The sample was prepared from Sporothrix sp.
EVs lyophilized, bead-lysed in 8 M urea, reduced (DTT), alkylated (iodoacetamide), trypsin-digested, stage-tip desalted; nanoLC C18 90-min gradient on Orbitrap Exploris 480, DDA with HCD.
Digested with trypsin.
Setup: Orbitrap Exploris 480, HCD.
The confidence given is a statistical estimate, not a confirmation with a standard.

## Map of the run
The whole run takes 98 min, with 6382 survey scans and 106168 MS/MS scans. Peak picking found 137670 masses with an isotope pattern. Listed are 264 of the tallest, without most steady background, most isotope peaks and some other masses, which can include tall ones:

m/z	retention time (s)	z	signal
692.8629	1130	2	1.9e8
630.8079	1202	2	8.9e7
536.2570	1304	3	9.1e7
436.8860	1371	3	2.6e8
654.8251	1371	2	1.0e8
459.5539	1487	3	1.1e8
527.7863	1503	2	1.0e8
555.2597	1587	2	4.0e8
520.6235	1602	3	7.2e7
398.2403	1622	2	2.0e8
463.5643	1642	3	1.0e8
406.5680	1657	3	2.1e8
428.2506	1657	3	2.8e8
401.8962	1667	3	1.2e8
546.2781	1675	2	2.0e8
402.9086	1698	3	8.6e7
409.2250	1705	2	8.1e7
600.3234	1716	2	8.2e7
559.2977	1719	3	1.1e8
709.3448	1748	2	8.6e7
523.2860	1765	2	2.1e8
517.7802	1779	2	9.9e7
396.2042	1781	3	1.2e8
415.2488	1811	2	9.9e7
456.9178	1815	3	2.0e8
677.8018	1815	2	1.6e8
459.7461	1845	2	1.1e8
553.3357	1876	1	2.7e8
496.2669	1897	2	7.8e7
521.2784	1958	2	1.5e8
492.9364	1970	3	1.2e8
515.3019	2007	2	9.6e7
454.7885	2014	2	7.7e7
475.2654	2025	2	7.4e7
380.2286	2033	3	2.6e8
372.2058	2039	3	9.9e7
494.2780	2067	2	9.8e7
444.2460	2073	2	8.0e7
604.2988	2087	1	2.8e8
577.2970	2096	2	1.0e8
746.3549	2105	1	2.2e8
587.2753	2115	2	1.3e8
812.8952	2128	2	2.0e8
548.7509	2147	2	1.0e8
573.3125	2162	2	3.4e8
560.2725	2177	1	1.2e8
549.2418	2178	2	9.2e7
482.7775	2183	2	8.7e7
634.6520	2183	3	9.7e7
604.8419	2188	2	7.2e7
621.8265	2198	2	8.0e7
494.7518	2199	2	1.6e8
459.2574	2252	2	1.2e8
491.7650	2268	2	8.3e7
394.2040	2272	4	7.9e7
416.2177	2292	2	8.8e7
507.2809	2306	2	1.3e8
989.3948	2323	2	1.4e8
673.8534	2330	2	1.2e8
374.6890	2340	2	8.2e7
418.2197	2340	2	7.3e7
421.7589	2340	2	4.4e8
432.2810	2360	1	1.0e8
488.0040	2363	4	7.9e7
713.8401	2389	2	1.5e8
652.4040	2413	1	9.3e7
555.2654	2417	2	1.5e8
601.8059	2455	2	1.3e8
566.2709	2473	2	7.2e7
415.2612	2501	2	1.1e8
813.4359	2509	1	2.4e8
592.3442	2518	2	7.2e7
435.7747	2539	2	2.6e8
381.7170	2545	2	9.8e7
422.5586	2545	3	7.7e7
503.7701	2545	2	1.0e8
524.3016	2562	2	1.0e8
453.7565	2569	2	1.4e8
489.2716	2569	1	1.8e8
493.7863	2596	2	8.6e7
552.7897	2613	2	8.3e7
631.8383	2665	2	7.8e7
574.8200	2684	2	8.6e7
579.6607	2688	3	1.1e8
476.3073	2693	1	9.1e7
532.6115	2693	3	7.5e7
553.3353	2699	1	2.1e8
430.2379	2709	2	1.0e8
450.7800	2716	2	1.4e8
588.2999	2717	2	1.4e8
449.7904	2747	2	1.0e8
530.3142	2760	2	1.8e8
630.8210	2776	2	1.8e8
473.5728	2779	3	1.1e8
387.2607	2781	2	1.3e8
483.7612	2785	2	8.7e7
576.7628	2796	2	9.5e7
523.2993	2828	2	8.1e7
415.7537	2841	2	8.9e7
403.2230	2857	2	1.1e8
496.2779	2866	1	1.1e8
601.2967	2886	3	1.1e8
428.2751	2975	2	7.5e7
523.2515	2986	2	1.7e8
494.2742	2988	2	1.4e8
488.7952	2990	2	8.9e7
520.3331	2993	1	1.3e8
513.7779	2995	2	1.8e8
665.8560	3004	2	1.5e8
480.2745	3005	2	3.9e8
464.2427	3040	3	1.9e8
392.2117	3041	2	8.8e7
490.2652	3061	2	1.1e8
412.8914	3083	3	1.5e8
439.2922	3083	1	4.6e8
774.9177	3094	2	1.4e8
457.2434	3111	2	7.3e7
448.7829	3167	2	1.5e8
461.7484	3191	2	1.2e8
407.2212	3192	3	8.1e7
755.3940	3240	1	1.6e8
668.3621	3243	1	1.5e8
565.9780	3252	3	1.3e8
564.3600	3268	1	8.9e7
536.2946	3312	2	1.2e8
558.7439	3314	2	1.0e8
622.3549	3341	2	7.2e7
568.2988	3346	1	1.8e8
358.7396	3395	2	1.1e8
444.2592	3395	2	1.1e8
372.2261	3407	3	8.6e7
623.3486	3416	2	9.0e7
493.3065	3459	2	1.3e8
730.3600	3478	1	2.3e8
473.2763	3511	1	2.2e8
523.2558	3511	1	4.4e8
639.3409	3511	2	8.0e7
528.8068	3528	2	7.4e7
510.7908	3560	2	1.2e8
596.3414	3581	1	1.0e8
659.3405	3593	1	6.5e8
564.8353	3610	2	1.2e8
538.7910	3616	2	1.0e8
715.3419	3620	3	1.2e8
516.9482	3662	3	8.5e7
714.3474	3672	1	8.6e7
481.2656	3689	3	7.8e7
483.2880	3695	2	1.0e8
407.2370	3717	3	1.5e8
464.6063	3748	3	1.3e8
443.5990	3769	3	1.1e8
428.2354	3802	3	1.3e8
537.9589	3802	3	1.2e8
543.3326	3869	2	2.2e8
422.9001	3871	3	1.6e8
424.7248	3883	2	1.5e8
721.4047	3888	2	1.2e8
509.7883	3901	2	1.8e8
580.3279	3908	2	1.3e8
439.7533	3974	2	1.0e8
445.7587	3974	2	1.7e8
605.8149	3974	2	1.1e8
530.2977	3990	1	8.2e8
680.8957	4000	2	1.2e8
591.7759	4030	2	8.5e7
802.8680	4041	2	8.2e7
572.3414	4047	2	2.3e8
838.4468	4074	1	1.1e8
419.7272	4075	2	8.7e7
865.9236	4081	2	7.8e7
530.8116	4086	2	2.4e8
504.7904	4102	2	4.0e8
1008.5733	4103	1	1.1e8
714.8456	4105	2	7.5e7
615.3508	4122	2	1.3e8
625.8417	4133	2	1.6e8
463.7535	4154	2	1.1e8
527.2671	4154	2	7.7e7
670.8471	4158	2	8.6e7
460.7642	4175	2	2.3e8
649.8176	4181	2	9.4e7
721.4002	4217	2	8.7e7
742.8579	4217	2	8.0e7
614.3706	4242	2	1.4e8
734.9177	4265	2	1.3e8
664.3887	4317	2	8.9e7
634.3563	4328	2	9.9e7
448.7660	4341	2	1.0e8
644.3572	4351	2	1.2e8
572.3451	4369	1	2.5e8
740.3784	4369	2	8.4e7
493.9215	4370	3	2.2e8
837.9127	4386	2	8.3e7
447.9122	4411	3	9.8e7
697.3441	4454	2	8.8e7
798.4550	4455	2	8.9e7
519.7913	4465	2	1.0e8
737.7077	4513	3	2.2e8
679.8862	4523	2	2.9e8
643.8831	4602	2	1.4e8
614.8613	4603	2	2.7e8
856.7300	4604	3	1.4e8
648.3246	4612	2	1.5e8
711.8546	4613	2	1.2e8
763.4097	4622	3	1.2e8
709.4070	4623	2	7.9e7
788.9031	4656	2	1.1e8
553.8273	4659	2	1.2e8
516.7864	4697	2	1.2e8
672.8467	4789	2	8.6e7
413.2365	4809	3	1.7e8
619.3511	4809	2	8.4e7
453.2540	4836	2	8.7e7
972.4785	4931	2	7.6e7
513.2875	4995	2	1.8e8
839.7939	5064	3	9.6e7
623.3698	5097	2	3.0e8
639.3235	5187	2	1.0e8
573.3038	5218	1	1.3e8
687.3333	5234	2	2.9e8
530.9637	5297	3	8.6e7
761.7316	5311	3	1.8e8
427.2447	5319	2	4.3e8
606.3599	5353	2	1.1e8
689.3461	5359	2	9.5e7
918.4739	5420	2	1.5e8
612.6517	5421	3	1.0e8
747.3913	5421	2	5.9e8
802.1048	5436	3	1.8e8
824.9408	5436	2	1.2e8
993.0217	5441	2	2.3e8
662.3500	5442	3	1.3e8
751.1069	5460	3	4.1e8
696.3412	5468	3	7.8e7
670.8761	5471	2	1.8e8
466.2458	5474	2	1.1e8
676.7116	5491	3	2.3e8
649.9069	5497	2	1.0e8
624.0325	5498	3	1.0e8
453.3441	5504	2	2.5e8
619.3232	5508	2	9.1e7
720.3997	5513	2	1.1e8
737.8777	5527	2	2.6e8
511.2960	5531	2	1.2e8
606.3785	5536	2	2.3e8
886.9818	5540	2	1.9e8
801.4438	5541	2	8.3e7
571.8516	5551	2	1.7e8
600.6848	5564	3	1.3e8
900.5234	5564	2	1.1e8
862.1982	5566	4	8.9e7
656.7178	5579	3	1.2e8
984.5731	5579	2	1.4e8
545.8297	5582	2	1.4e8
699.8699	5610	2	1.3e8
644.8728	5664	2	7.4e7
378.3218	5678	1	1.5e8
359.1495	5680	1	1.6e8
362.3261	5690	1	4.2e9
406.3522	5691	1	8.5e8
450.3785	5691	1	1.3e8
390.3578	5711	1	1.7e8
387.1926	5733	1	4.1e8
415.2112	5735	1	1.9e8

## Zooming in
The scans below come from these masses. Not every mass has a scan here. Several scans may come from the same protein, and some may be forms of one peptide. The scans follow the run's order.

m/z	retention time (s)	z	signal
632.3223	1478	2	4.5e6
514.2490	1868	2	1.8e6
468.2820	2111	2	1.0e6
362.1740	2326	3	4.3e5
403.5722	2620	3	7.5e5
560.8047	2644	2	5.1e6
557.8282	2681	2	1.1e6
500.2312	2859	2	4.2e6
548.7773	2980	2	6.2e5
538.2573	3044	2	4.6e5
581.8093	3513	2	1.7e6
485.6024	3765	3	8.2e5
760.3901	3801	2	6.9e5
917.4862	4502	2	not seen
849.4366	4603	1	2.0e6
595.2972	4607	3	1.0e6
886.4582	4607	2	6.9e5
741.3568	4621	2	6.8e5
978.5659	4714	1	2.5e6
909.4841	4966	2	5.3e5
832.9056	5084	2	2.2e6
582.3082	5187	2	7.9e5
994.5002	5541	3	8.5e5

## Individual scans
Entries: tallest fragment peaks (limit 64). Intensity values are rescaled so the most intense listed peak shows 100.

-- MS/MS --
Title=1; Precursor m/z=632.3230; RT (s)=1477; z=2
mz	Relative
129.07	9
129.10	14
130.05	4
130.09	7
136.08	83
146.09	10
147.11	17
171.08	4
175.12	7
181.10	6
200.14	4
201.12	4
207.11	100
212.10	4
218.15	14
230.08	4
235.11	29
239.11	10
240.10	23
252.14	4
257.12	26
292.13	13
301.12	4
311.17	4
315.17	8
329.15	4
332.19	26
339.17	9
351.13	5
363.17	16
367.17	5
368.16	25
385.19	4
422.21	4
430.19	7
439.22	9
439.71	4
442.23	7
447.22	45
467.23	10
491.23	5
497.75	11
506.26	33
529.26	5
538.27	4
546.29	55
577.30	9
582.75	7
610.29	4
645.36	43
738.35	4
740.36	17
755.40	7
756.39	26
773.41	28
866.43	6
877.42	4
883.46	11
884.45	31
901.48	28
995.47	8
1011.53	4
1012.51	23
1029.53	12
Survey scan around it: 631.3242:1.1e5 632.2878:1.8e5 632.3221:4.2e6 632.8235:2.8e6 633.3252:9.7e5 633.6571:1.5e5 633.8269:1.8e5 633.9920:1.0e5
Candidates:
  AYQQQVVDNAK (confidence 0.99)
Identified fragments:
129.10: y1-H2O
130.09: y1-NH3
136.08: immonium Y
147.11: y1
200.14: y2-H2O
201.12: y2-NH3
207.11: a2
218.15: y2
230.08: DN internal
235.11: b2
257.12: QQ internal
292.13: YQ internal
315.17: y3-NH3
329.15: VDN internal
332.19: y3
363.17: b3
385.19: QQQ internal
430.19: y4-NH3
442.23: y8-H2O++
447.22: y4
491.23: b4
506.26: y9-H2O++
529.26: y5-NH3
546.29: y5
645.36: y6
755.40: y7-H2O
756.39: y7-NH3
773.41: y7
883.46: y8-H2O
884.45: y8-NH3
901.48: y8
1011.53: y9-H2O
1012.51: y9-NH3
1029.53: y9

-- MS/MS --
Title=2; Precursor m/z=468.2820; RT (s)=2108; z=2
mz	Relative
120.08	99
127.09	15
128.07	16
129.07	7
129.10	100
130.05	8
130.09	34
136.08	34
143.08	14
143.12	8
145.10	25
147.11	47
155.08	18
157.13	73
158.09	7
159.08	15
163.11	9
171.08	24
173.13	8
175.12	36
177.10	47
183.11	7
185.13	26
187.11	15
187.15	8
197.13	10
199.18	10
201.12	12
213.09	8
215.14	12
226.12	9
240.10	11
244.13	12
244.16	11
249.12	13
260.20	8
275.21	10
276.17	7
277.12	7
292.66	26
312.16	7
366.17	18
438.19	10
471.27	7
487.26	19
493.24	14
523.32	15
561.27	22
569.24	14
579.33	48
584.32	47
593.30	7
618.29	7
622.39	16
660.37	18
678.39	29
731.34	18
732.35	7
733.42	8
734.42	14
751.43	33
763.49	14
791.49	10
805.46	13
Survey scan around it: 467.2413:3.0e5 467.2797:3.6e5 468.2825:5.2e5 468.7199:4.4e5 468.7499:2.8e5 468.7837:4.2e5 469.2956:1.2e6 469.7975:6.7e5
Candidates:
  ALEVTFKK (confidence 0.99)
Identified fragments:
120.08: immonium F
129.10: y1-H2O
130.09: y1-NH3
147.11: y1
157.13: a2
185.13: b2
275.21: y2
523.32: y4
622.39: y5
733.42: y6-H2O
751.43: y6

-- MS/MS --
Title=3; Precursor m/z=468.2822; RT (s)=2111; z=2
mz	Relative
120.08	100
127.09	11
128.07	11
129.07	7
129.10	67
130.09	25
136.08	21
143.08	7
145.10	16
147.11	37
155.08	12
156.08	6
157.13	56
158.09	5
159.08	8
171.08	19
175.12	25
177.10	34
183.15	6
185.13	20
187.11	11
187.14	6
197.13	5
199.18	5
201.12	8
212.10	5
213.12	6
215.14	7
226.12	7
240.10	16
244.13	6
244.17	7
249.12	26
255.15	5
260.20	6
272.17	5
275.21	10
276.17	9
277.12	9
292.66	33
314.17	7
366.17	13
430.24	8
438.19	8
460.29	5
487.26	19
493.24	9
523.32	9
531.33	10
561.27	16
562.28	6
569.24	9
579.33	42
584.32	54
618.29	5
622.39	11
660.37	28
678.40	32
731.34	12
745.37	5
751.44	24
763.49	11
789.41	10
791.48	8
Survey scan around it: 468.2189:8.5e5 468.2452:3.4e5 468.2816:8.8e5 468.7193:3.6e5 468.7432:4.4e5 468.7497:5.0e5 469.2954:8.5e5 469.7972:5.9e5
The same precursor as scan 2 and at about the same time. The peaks in common include that scan's b2, y1, y2, y4, y5 and y6.
Candidates:
  ALEVTFKK (confidence 0.99)
Identified fragments:
120.08: immonium F
129.10: y1-H2O
130.09: y1-NH3
147.11: y1
157.13: a2
185.13: b2
275.21: y2
314.17: b3
523.32: y4
622.39: y5
751.44: y6

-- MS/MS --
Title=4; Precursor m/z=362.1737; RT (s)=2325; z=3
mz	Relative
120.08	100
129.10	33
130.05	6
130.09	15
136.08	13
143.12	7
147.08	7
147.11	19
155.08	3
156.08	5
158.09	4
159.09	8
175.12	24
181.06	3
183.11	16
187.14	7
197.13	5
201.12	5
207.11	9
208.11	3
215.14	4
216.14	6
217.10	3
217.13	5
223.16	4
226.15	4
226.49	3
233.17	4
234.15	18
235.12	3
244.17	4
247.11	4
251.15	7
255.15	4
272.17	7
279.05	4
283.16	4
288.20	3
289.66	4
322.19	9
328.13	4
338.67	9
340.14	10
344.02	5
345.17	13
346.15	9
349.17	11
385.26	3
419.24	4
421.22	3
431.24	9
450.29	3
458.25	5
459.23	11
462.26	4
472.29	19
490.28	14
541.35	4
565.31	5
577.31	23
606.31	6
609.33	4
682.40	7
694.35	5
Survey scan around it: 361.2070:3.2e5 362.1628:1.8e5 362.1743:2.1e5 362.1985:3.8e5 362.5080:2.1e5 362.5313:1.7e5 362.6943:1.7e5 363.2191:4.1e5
Candidates:
  ENFEDKFR (confidence 0.99)
Identified fragments:
120.08: immonium F
158.09: y1-NH3
175.12: y1
217.13: y3-NH3++
283.16: y4++
322.19: y2
338.67: y5-H2O++
421.22: y6++
450.29: y3
565.31: y4
694.35: y5

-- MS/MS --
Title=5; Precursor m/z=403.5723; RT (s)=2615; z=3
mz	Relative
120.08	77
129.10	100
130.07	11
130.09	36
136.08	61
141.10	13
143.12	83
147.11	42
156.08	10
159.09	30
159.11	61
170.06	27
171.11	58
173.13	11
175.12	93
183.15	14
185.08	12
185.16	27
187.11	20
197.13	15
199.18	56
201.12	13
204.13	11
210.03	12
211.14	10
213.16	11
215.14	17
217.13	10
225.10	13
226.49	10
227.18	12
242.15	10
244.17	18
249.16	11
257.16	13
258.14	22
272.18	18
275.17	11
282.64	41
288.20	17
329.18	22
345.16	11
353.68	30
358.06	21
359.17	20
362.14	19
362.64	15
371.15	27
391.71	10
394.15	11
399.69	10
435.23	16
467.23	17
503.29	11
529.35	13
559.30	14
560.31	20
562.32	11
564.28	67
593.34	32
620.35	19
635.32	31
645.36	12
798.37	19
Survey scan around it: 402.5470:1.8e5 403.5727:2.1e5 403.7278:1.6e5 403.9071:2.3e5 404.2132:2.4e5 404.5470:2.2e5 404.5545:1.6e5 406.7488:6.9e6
Candidates:
  LLLSHAALDQK (confidence 0.90)
Identified fragments:
129.10: y1-H2O
130.09: y1-NH3
147.11: y1
199.18: a2
227.18: b2
257.16: y2-H2O
258.14: y2-NH3
275.17: y2
391.71: y7++
435.23: y8++
503.29: y4
645.36: y6

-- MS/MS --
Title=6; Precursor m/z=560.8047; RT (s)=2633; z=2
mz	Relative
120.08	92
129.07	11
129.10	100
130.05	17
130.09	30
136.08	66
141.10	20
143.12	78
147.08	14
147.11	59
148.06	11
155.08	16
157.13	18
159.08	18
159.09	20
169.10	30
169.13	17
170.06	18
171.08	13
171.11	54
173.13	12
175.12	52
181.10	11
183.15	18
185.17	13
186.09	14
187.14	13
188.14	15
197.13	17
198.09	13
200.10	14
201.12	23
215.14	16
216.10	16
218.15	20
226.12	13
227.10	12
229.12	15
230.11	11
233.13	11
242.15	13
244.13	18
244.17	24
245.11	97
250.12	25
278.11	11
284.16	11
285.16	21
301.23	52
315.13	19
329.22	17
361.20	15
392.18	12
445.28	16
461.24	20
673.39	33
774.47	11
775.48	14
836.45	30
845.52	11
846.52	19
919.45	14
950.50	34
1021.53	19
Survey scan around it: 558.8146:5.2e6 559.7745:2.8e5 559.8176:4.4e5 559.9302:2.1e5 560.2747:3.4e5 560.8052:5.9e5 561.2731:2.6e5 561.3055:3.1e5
Candidates:
  VANYIDQAVK (confidence 0.98)
Identified fragments:
129.10: y1-H2O
130.09: y1-NH3
136.08: immonium Y
143.12: a2
147.11: y1
171.11: b2
285.16: b3
315.13: DQA internal
392.18: YID internal
445.28: y4
673.39: y6
836.45: y7
950.50: y8
1021.53: y9

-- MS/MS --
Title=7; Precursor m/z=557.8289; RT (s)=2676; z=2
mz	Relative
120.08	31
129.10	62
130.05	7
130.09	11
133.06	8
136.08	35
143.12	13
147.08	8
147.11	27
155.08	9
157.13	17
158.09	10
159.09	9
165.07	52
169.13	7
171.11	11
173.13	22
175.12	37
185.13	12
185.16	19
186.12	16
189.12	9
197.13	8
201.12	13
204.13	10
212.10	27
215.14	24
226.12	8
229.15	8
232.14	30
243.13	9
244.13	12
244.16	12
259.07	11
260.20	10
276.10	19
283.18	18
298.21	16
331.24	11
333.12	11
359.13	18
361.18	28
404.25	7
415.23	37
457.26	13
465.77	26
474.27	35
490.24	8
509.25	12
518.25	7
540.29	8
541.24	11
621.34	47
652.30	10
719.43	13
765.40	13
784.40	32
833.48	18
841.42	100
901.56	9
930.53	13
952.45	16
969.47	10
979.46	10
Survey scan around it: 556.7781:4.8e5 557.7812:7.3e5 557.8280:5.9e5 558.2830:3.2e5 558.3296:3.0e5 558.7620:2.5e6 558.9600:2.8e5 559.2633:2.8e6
Candidates:
  IAPNTTISLGK (confidence 0.90)
Identified fragments:
129.10: y1-H2O
130.09: y1-NH3
147.11: y1
157.13: a2
185.13: b2
186.12: y2-H2O
204.13: y2
404.25: y4
457.26: y9-NH3++
465.77: y9++
719.43: y7
833.48: y8
930.53: y9
Probably co-isolated: M[Oxidation]QGYFIEGR (2+), giving y1 175.12, y2 232.14, b2 276.10, b3 333.12, y3 361.18, y4 474.27, y5 621.34, y6 784.40, y7 841.42

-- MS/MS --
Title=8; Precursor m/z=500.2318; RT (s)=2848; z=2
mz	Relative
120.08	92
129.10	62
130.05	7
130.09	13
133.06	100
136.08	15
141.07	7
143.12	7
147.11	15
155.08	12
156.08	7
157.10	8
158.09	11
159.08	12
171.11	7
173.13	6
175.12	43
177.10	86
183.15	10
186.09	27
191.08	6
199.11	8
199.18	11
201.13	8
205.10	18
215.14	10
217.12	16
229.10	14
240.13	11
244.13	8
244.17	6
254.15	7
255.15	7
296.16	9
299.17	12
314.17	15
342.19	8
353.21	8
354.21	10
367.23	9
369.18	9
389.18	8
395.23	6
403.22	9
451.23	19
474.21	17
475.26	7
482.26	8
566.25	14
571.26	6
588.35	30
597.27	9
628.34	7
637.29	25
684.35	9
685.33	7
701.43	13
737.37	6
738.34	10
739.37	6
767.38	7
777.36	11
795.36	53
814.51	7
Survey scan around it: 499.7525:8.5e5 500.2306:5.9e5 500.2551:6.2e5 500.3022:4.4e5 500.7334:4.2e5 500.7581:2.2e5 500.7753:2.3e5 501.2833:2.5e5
Candidates:
  GFGTADFER (confidence 0.99)
Identified fragments:
120.08: immonium F
158.09: y1-NH3
175.12: y1
177.10: a2
205.10: b2
389.18: y7-H2O++
451.23: y3
566.25: y4
637.29: y5
738.34: y6
777.36: y7-H2O
795.36: y7

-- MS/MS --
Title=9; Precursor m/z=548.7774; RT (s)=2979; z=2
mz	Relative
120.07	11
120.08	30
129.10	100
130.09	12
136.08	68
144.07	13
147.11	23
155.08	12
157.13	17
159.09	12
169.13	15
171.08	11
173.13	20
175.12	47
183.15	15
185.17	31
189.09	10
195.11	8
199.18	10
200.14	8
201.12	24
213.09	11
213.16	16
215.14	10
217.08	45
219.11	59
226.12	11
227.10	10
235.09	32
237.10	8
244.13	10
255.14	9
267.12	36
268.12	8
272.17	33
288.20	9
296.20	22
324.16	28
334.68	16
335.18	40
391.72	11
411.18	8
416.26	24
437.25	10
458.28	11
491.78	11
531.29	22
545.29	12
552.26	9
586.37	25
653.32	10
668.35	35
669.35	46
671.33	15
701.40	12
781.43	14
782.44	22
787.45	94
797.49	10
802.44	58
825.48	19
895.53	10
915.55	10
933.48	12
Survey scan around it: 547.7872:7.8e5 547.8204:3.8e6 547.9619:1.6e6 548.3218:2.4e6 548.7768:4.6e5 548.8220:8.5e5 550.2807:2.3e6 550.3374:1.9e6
Candidates:
  YMTDGQLLR (confidence 0.99)
Identified fragments:
136.08: immonium Y
175.12: y1
267.12: a2
288.20: y2
586.37: y5
701.40: y6
802.44: y7
933.48: y8

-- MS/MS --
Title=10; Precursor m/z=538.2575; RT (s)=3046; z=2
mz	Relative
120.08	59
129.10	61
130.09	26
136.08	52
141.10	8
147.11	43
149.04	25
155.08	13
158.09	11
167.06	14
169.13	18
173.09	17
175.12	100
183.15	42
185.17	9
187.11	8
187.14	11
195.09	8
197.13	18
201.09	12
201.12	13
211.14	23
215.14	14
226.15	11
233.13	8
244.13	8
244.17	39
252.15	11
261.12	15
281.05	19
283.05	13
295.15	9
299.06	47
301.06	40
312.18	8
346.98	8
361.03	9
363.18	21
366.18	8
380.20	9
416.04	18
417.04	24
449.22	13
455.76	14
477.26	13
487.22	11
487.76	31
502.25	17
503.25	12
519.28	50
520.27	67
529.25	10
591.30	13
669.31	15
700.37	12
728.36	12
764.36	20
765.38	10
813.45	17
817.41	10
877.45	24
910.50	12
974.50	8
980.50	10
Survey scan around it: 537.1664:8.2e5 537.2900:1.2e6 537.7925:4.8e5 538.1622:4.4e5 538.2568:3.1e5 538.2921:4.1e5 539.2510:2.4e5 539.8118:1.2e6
Candidates:
  EAFHLDSEK (confidence 0.85)
Identified fragments:
120.08: immonium F
129.10: y1-H2O
130.09: y1-NH3
147.11: y1
173.09: a2
201.09: b2
529.25: prec-H2O++
591.30: y5
728.36: y6

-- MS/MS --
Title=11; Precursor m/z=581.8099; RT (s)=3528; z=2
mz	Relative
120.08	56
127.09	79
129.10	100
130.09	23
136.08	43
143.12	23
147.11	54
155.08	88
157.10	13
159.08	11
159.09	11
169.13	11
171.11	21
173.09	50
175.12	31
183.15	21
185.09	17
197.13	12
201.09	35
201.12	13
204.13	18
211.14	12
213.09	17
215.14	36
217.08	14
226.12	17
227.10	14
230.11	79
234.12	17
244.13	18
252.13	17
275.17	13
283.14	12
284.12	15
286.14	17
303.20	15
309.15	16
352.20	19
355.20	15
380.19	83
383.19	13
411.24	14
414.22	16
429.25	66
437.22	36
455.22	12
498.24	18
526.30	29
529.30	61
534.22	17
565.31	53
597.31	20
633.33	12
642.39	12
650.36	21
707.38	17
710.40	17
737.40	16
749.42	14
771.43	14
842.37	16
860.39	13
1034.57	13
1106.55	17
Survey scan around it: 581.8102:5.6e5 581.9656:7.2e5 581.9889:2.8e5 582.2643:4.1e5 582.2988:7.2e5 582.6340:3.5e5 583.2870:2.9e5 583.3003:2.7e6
Candidates:
  LGDAVGLEFNK (confidence 0.99)
Identified fragments:
120.08: immonium F
129.10: y1-H2O
130.09: y1-NH3
143.12: a2
147.11: y1
171.11: b2
244.13: y2-NH3
286.14: b3
633.33: y5-NH3
650.36: y5
707.38: y6
737.40: b8-H2O

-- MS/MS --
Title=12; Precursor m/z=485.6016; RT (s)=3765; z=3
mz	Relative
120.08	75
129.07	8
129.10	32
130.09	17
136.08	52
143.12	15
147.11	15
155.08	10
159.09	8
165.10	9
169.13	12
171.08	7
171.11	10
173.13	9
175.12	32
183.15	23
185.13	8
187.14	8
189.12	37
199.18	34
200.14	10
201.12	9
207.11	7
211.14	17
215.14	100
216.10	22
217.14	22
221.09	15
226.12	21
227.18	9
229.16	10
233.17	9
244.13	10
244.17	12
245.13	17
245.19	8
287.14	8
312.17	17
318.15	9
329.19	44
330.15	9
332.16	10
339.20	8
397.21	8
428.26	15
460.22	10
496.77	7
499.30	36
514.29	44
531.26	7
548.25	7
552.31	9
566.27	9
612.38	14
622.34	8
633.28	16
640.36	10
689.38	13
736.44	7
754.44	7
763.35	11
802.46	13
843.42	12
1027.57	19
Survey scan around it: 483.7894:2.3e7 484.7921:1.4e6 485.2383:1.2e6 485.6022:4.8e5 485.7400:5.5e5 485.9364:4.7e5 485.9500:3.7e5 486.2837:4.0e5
Candidates:
  YFHNAPLLAVPGR (confidence 0.99)
Identified fragments:
120.08: immonium F
136.08: immonium Y
165.10: y3++
175.12: y1
312.17: y3-NH3
329.19: y3
428.26: y4
499.30: y5
633.28: b5
843.42: b7

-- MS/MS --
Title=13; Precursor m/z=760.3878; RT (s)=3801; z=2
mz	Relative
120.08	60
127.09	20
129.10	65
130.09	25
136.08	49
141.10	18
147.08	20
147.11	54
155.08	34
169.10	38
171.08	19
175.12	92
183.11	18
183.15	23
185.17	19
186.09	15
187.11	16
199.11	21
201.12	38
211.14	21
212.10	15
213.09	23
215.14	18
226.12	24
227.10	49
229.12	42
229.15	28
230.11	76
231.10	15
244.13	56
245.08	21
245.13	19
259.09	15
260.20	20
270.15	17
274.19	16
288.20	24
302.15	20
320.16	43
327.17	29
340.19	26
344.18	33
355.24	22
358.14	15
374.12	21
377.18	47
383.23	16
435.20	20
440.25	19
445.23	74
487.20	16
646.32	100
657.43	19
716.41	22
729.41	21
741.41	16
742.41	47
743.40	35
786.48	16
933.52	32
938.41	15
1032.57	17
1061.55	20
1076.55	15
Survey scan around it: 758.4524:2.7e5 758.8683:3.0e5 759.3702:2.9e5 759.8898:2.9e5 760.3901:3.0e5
Candidates:
  IDEEVM[Oxidation]EGNILLK selected as M+1 (confidence 0.85)
Identified fragments:
129.10: y1-H2O
130.09: y1-NH3
147.11: y1
201.12: a2
229.12: b2
260.20: y2
487.20: b4
657.43: y6
786.48: y7
933.52: y8
1032.57: y9

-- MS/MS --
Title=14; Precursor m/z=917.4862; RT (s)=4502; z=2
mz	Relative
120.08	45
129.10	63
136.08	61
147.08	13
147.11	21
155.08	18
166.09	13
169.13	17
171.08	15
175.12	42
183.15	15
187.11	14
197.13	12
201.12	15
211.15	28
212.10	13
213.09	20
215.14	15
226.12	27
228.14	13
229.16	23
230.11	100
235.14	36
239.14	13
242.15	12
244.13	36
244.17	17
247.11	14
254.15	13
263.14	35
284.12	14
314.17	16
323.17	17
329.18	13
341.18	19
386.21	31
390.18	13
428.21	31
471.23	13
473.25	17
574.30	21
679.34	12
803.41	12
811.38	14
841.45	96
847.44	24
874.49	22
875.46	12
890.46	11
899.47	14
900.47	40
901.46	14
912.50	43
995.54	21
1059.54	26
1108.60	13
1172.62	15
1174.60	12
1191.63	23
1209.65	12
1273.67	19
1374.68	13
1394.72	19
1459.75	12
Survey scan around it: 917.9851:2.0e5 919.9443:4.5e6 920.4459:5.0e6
Candidates:
  YVLGGATLM[Oxidation]APGLTSPGGR (confidence 0.99)
Identified fragments:
136.08: immonium Y
175.12: y1
212.10: PGG internal
226.12: APG internal
228.14: LGG internal
230.11: GAT internal
235.14: a2
263.14: b2
386.21: y4
473.25: y5
574.30: y6
841.45: y9
912.50: y10
995.54: y11-CH4SO
1059.54: y11
1172.62: y12
1273.67: y13

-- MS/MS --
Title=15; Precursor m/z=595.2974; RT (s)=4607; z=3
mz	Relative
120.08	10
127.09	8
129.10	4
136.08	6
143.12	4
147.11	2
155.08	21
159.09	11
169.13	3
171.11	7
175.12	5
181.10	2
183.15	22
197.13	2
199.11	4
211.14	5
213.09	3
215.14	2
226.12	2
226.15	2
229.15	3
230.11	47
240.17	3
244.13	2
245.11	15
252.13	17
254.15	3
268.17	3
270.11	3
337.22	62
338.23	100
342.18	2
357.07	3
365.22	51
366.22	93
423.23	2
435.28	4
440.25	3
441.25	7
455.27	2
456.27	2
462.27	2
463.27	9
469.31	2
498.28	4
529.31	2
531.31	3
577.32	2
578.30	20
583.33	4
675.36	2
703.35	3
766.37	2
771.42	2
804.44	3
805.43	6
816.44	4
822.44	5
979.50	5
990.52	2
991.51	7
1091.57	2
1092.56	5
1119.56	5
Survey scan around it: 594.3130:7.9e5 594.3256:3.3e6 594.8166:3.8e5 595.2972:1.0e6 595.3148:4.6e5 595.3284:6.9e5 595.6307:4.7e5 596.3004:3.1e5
Candidates:
  GPVVEDAHYLGDGLWR (confidence 0.90)
Identified fragments:
127.09: a2
136.08: immonium Y
155.08: b2
159.09: immonium W
175.12: y1
226.15: a3
254.15: b3
456.27: y3-H2O
531.31: y4
703.35: y6
816.44: y7
979.50: y8

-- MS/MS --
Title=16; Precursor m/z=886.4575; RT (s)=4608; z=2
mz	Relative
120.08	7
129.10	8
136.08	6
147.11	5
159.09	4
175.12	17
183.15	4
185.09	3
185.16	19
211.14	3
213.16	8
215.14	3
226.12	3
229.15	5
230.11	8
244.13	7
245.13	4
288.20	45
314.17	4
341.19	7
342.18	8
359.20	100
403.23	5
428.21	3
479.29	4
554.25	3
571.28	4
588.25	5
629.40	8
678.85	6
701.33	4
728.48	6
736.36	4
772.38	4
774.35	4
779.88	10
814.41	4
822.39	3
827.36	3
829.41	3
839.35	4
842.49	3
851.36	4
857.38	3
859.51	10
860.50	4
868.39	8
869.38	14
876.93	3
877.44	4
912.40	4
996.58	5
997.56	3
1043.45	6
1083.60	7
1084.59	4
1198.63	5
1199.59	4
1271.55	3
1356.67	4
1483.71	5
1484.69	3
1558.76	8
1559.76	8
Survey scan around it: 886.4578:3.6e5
Candidates:
  LVSDGTDSHMVLLDLR selected as M+1 (confidence 0.99)
Identified fragments:
175.12: y1
185.16: a2
213.16: b2
288.20: y2
403.23: y3
629.40: y5
678.85: y12++
728.48: y6
736.36: y13++
779.88: y14++
829.41: y15++
842.49: y7-NH3
859.51: y7
877.44: prec-NH3++
912.40: b9
996.58: y8
1043.45: b10
1083.60: y9
1198.63: y10
1483.71: b14
1558.76: y14
1559.76: y14 isotope

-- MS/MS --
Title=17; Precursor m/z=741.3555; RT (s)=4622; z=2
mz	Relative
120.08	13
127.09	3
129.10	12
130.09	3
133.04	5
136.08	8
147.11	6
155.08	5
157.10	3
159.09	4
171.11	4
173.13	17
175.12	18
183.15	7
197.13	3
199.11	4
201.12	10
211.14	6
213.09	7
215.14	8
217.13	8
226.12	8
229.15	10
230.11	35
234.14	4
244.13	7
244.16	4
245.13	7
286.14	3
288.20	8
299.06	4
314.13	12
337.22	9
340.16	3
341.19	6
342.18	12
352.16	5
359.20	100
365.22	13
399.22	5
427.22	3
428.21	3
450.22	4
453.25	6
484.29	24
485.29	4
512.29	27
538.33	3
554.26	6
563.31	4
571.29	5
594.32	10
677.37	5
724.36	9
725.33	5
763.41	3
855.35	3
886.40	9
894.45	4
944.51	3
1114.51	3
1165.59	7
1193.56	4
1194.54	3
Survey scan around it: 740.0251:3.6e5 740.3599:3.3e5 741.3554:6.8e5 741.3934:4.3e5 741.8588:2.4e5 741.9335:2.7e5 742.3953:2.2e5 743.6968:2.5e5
Candidates:
  SLEEEMTVLSESK (confidence 0.90)
Identified fragments:
129.10: y1-H2O
130.09: y1-NH3
147.11: y1
173.13: a2
201.12: b2
234.14: y2
450.22: y4
563.31: y5
763.41: y7
894.45: y8

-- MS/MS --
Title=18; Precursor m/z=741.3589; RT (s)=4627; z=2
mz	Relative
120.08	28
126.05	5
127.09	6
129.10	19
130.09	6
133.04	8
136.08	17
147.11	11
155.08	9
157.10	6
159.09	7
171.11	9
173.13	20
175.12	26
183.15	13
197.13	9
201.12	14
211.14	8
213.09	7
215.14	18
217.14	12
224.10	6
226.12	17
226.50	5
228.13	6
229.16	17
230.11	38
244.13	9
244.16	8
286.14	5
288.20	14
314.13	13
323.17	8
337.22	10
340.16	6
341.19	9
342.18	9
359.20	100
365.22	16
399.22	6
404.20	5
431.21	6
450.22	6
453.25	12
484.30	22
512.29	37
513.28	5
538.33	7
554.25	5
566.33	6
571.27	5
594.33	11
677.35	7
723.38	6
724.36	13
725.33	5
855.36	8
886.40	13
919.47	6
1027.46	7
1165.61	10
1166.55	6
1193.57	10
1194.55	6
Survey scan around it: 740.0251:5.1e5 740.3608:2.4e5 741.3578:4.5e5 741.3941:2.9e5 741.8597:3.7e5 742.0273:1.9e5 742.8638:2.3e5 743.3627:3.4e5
Same precursor as scan 17 and at about the same time. Shared peaks include scan 17's b2, y1 and y4.
Candidates:
  SLEEEMTVLSESK (confidence 0.90)
Identified fragments:
129.10: y1-H2O
130.09: y1-NH3
147.11: y1
173.13: a2
201.12: b2
323.17: y6-NH3++
450.22: y4

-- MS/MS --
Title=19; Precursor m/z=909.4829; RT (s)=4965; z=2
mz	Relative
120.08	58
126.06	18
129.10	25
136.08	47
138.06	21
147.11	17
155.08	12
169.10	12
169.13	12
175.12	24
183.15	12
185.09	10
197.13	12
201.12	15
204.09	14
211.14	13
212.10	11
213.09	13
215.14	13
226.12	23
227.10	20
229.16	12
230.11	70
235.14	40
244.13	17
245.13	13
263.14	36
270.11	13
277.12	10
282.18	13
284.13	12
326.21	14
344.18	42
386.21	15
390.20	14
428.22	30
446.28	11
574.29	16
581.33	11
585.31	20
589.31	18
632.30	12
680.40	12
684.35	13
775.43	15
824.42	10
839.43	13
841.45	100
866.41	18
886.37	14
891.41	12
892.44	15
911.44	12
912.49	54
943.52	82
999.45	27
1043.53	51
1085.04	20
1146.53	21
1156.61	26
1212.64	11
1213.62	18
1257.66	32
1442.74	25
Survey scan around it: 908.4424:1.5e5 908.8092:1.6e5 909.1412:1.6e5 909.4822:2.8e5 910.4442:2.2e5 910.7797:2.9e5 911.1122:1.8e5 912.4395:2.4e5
Compared with scan 14, the neutral mass is about 16.01 Da lighter. Recurring here: scan 14's b2, y1, y4, y6, y9 and y10. Moved by the same mass: that scan's y11 to 1043.53, y12 to 1156.61, y13 to 1257.66.
Candidates:
  YVLGGATLMAPGLTSPGGR (confidence 0.99)
Identified fragments:
136.08: immonium Y
175.12: y1
212.10: PGG internal
226.12: APG internal
230.11: GAT internal
235.14: a2
245.13: b2-H2O
263.14: b2
386.21: y4
574.29: y6
775.43: b8
824.42: y9-NH3
841.45: y9
912.49: y10
1043.53: y11
1156.61: y12
1257.66: y13
1442.74: y16

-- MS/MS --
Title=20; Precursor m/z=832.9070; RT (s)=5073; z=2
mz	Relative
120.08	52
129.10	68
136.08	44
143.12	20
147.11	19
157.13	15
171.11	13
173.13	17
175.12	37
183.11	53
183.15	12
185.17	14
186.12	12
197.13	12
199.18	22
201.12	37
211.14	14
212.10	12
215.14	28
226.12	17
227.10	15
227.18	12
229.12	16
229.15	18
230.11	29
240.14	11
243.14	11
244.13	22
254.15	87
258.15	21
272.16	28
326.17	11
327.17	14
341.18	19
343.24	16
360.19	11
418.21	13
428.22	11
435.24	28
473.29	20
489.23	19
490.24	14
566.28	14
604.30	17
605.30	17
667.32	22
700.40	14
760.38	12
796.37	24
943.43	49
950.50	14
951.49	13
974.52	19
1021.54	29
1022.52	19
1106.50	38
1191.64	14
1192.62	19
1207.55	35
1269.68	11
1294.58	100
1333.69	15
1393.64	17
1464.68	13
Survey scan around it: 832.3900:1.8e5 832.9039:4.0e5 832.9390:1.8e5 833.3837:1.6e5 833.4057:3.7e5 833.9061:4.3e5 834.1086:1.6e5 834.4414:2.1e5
Candidates:
  ISAVSTYFETMPYR (confidence 0.99)
Identified fragments:
120.08: immonium F
136.08: immonium Y
143.12: AV-CO internal
171.11: AV internal
173.13: a2
175.12: y1
183.11: b2-H2O
201.12: b2
240.14: SAV-H2O internal
254.15: b3-H2O
258.15: SAV internal
272.16: b3
418.21: y3-NH3
435.24: y3
566.28: y4
667.32: y5
796.37: y6
943.43: y7
1106.50: y8
1207.55: y9
1294.58: y10
1393.64: y11
1464.68: y12

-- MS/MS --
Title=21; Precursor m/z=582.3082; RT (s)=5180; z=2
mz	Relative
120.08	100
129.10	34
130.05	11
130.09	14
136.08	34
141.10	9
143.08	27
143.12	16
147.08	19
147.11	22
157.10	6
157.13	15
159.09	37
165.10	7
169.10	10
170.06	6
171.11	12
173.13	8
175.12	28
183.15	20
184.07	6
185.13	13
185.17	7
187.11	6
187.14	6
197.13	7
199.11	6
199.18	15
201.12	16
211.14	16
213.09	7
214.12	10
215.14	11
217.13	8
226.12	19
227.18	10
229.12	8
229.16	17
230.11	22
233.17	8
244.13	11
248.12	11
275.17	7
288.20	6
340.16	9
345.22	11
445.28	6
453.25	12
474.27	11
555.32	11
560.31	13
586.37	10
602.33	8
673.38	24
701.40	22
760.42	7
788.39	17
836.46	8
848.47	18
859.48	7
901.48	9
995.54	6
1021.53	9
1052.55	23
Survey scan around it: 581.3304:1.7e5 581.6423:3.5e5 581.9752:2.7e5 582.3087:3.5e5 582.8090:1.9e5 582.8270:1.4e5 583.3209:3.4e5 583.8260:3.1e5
Relative to scan 6, this peptide measures about 43.01 Da heavier. Recurring here: scan 6's y1, y4, y6, y7 and y9. Shifted by that mass: that scan's b2 to 214.12.
Candidates:
  [Carbamyl]-VANYIDQAVK (confidence 0.85)
Identified fragments:
129.10: y1-H2O
130.09: y1-NH3
136.08: immonium Y
143.08: b1
147.11: y1
214.12: b2
229.16: y2-NH3
445.28: y4
560.31: y5
673.38: y6
836.46: y7
1021.53: y9

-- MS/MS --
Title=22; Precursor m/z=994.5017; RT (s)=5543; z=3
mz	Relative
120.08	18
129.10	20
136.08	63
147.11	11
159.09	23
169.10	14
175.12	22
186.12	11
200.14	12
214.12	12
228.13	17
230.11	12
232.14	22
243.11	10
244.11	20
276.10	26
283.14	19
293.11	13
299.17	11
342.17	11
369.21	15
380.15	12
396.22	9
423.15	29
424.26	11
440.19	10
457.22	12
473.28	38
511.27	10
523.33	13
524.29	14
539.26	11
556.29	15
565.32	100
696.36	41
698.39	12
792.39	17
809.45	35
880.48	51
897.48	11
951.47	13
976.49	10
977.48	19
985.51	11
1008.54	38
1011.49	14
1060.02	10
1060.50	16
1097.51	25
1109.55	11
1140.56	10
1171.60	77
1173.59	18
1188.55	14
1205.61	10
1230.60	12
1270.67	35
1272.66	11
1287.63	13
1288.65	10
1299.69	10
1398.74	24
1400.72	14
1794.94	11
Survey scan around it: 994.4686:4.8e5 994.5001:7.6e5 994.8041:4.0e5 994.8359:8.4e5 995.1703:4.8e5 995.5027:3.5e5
Candidates:
  WGVNVQC[Carbamidomethyl]LSGSPANLQVYQAIMPVHGR (confidence 0.99)
Identified fragments:
136.08: immonium Y
159.09: immonium W
169.10: PA internal
175.12: y1
186.12: VN-CO internal
200.14: VQ-CO internal
214.12: VN internal
228.13: VQ internal
232.14: y2
244.11: b2
299.17: ANL internal
342.17: NVQ internal
396.22: PANL internal
457.22: b4
524.29: PANLQ internal
539.26: b5-NH3
556.29: b5
565.32: y5
696.36: y6
809.45: y7
880.48: y8
897.48: y16++
1008.54: y9
1140.56: y21-H2O++
1171.60: y10
1188.55: b11
1270.67: y11
1398.74: y12

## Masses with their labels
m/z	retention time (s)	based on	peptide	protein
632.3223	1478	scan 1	AYQQQVVDNAK	SHM2
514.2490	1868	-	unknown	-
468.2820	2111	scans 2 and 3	ALEVTFKK	SHM2
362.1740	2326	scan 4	ENFEDKFR	SEY1
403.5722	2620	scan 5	LLLSHAALDQK	tRNA (adenine(58)-N(1))-methyltransferase non-catalytic subunit TRM6 (A0ABP0B8N3)
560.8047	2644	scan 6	VANYIDQAVK	SHM2
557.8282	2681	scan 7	IAPNTTISLGK	tRNA (adenine(58)-N(1))-methyltransferase non-catalytic subunit TRM6 (A0ABP0B8N3)
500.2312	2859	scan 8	GFGTADFER	SHM2
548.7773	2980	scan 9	YMTDGQLLR	PRP43
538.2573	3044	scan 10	EAFHLDSEK	SHM2
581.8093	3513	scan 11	LGDAVGLEFNK	SEY1
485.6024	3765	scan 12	YFHNAPLLAVPGR	PRP43
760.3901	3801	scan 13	IDEEVM[Oxidation]EGNILLK selected as M+1	SEY1
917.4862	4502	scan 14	YVLGGATLM[Oxidation]APGLTSPGGR	TMA20
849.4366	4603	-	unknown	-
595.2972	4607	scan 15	GPVVEDAHYLGDGLWR	TMA20
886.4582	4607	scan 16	LVSDGTDSHMVLLDLR selected as M+1	SHM2
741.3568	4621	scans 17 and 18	SLEEEMTVLSESK	SEY1
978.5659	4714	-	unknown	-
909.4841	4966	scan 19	YVLGGATLMAPGLTSPGGR	TMA20
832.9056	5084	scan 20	ISAVSTYFETMPYR	SHM2
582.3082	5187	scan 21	[Carbamyl]-VANYIDQAVK	SHM2
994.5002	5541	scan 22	WGVNVQC[Carbamidomethyl]LSGSPANLQVYQAIMPVHGR	SHM2

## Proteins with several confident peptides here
- Scans 1, 2, 3, 6, 8, 10, 16, 20, 21 and 22: 8 peptides of Serine hydroxymethyltransferase (SHM2, A0ABP0CJ11, Sporothrix eucalyptigena). These scans cover residues 94-129, 152-165, 317-335, 340-355 and 403-421 of its 479 residues.
- Scans 4, 11, 13, 17 and 18: 4 peptides of Dynamin-like GTPase that mediates homotypic ER fusion (SEY1, A0ABP0AWU6, Sporothrix eucalyptigena). These scans cover residues 508-518, 602-614, 617-624 and 704-716 of its 872 residues.
- Scans 5 and 7: 2 peptides of tRNA (adenine(58)-N(1))-methyltransferase non-catalytic subunit TRM6 (TRM6_1, A0ABP0B8N3, Sporothrix eucalyptigena). These scans cover residues 25-35 and 181-191 of its 668 residues.
- Scans 9 and 12: 2 peptides of RNA helicase (PRP43, A0ABP0BMV6, Sporothrix eucalyptigena). These scans cover residues 192-200 and 260-272 of its 761 residues.
- Scans 14, 15 and 19: 2 peptides of Translation machinery-associated protein 20 (TMA20, A0ABP0CK53, Sporothrix eucalyptigena). These scans cover residues 105-123 and 180-195 of its 199 residues.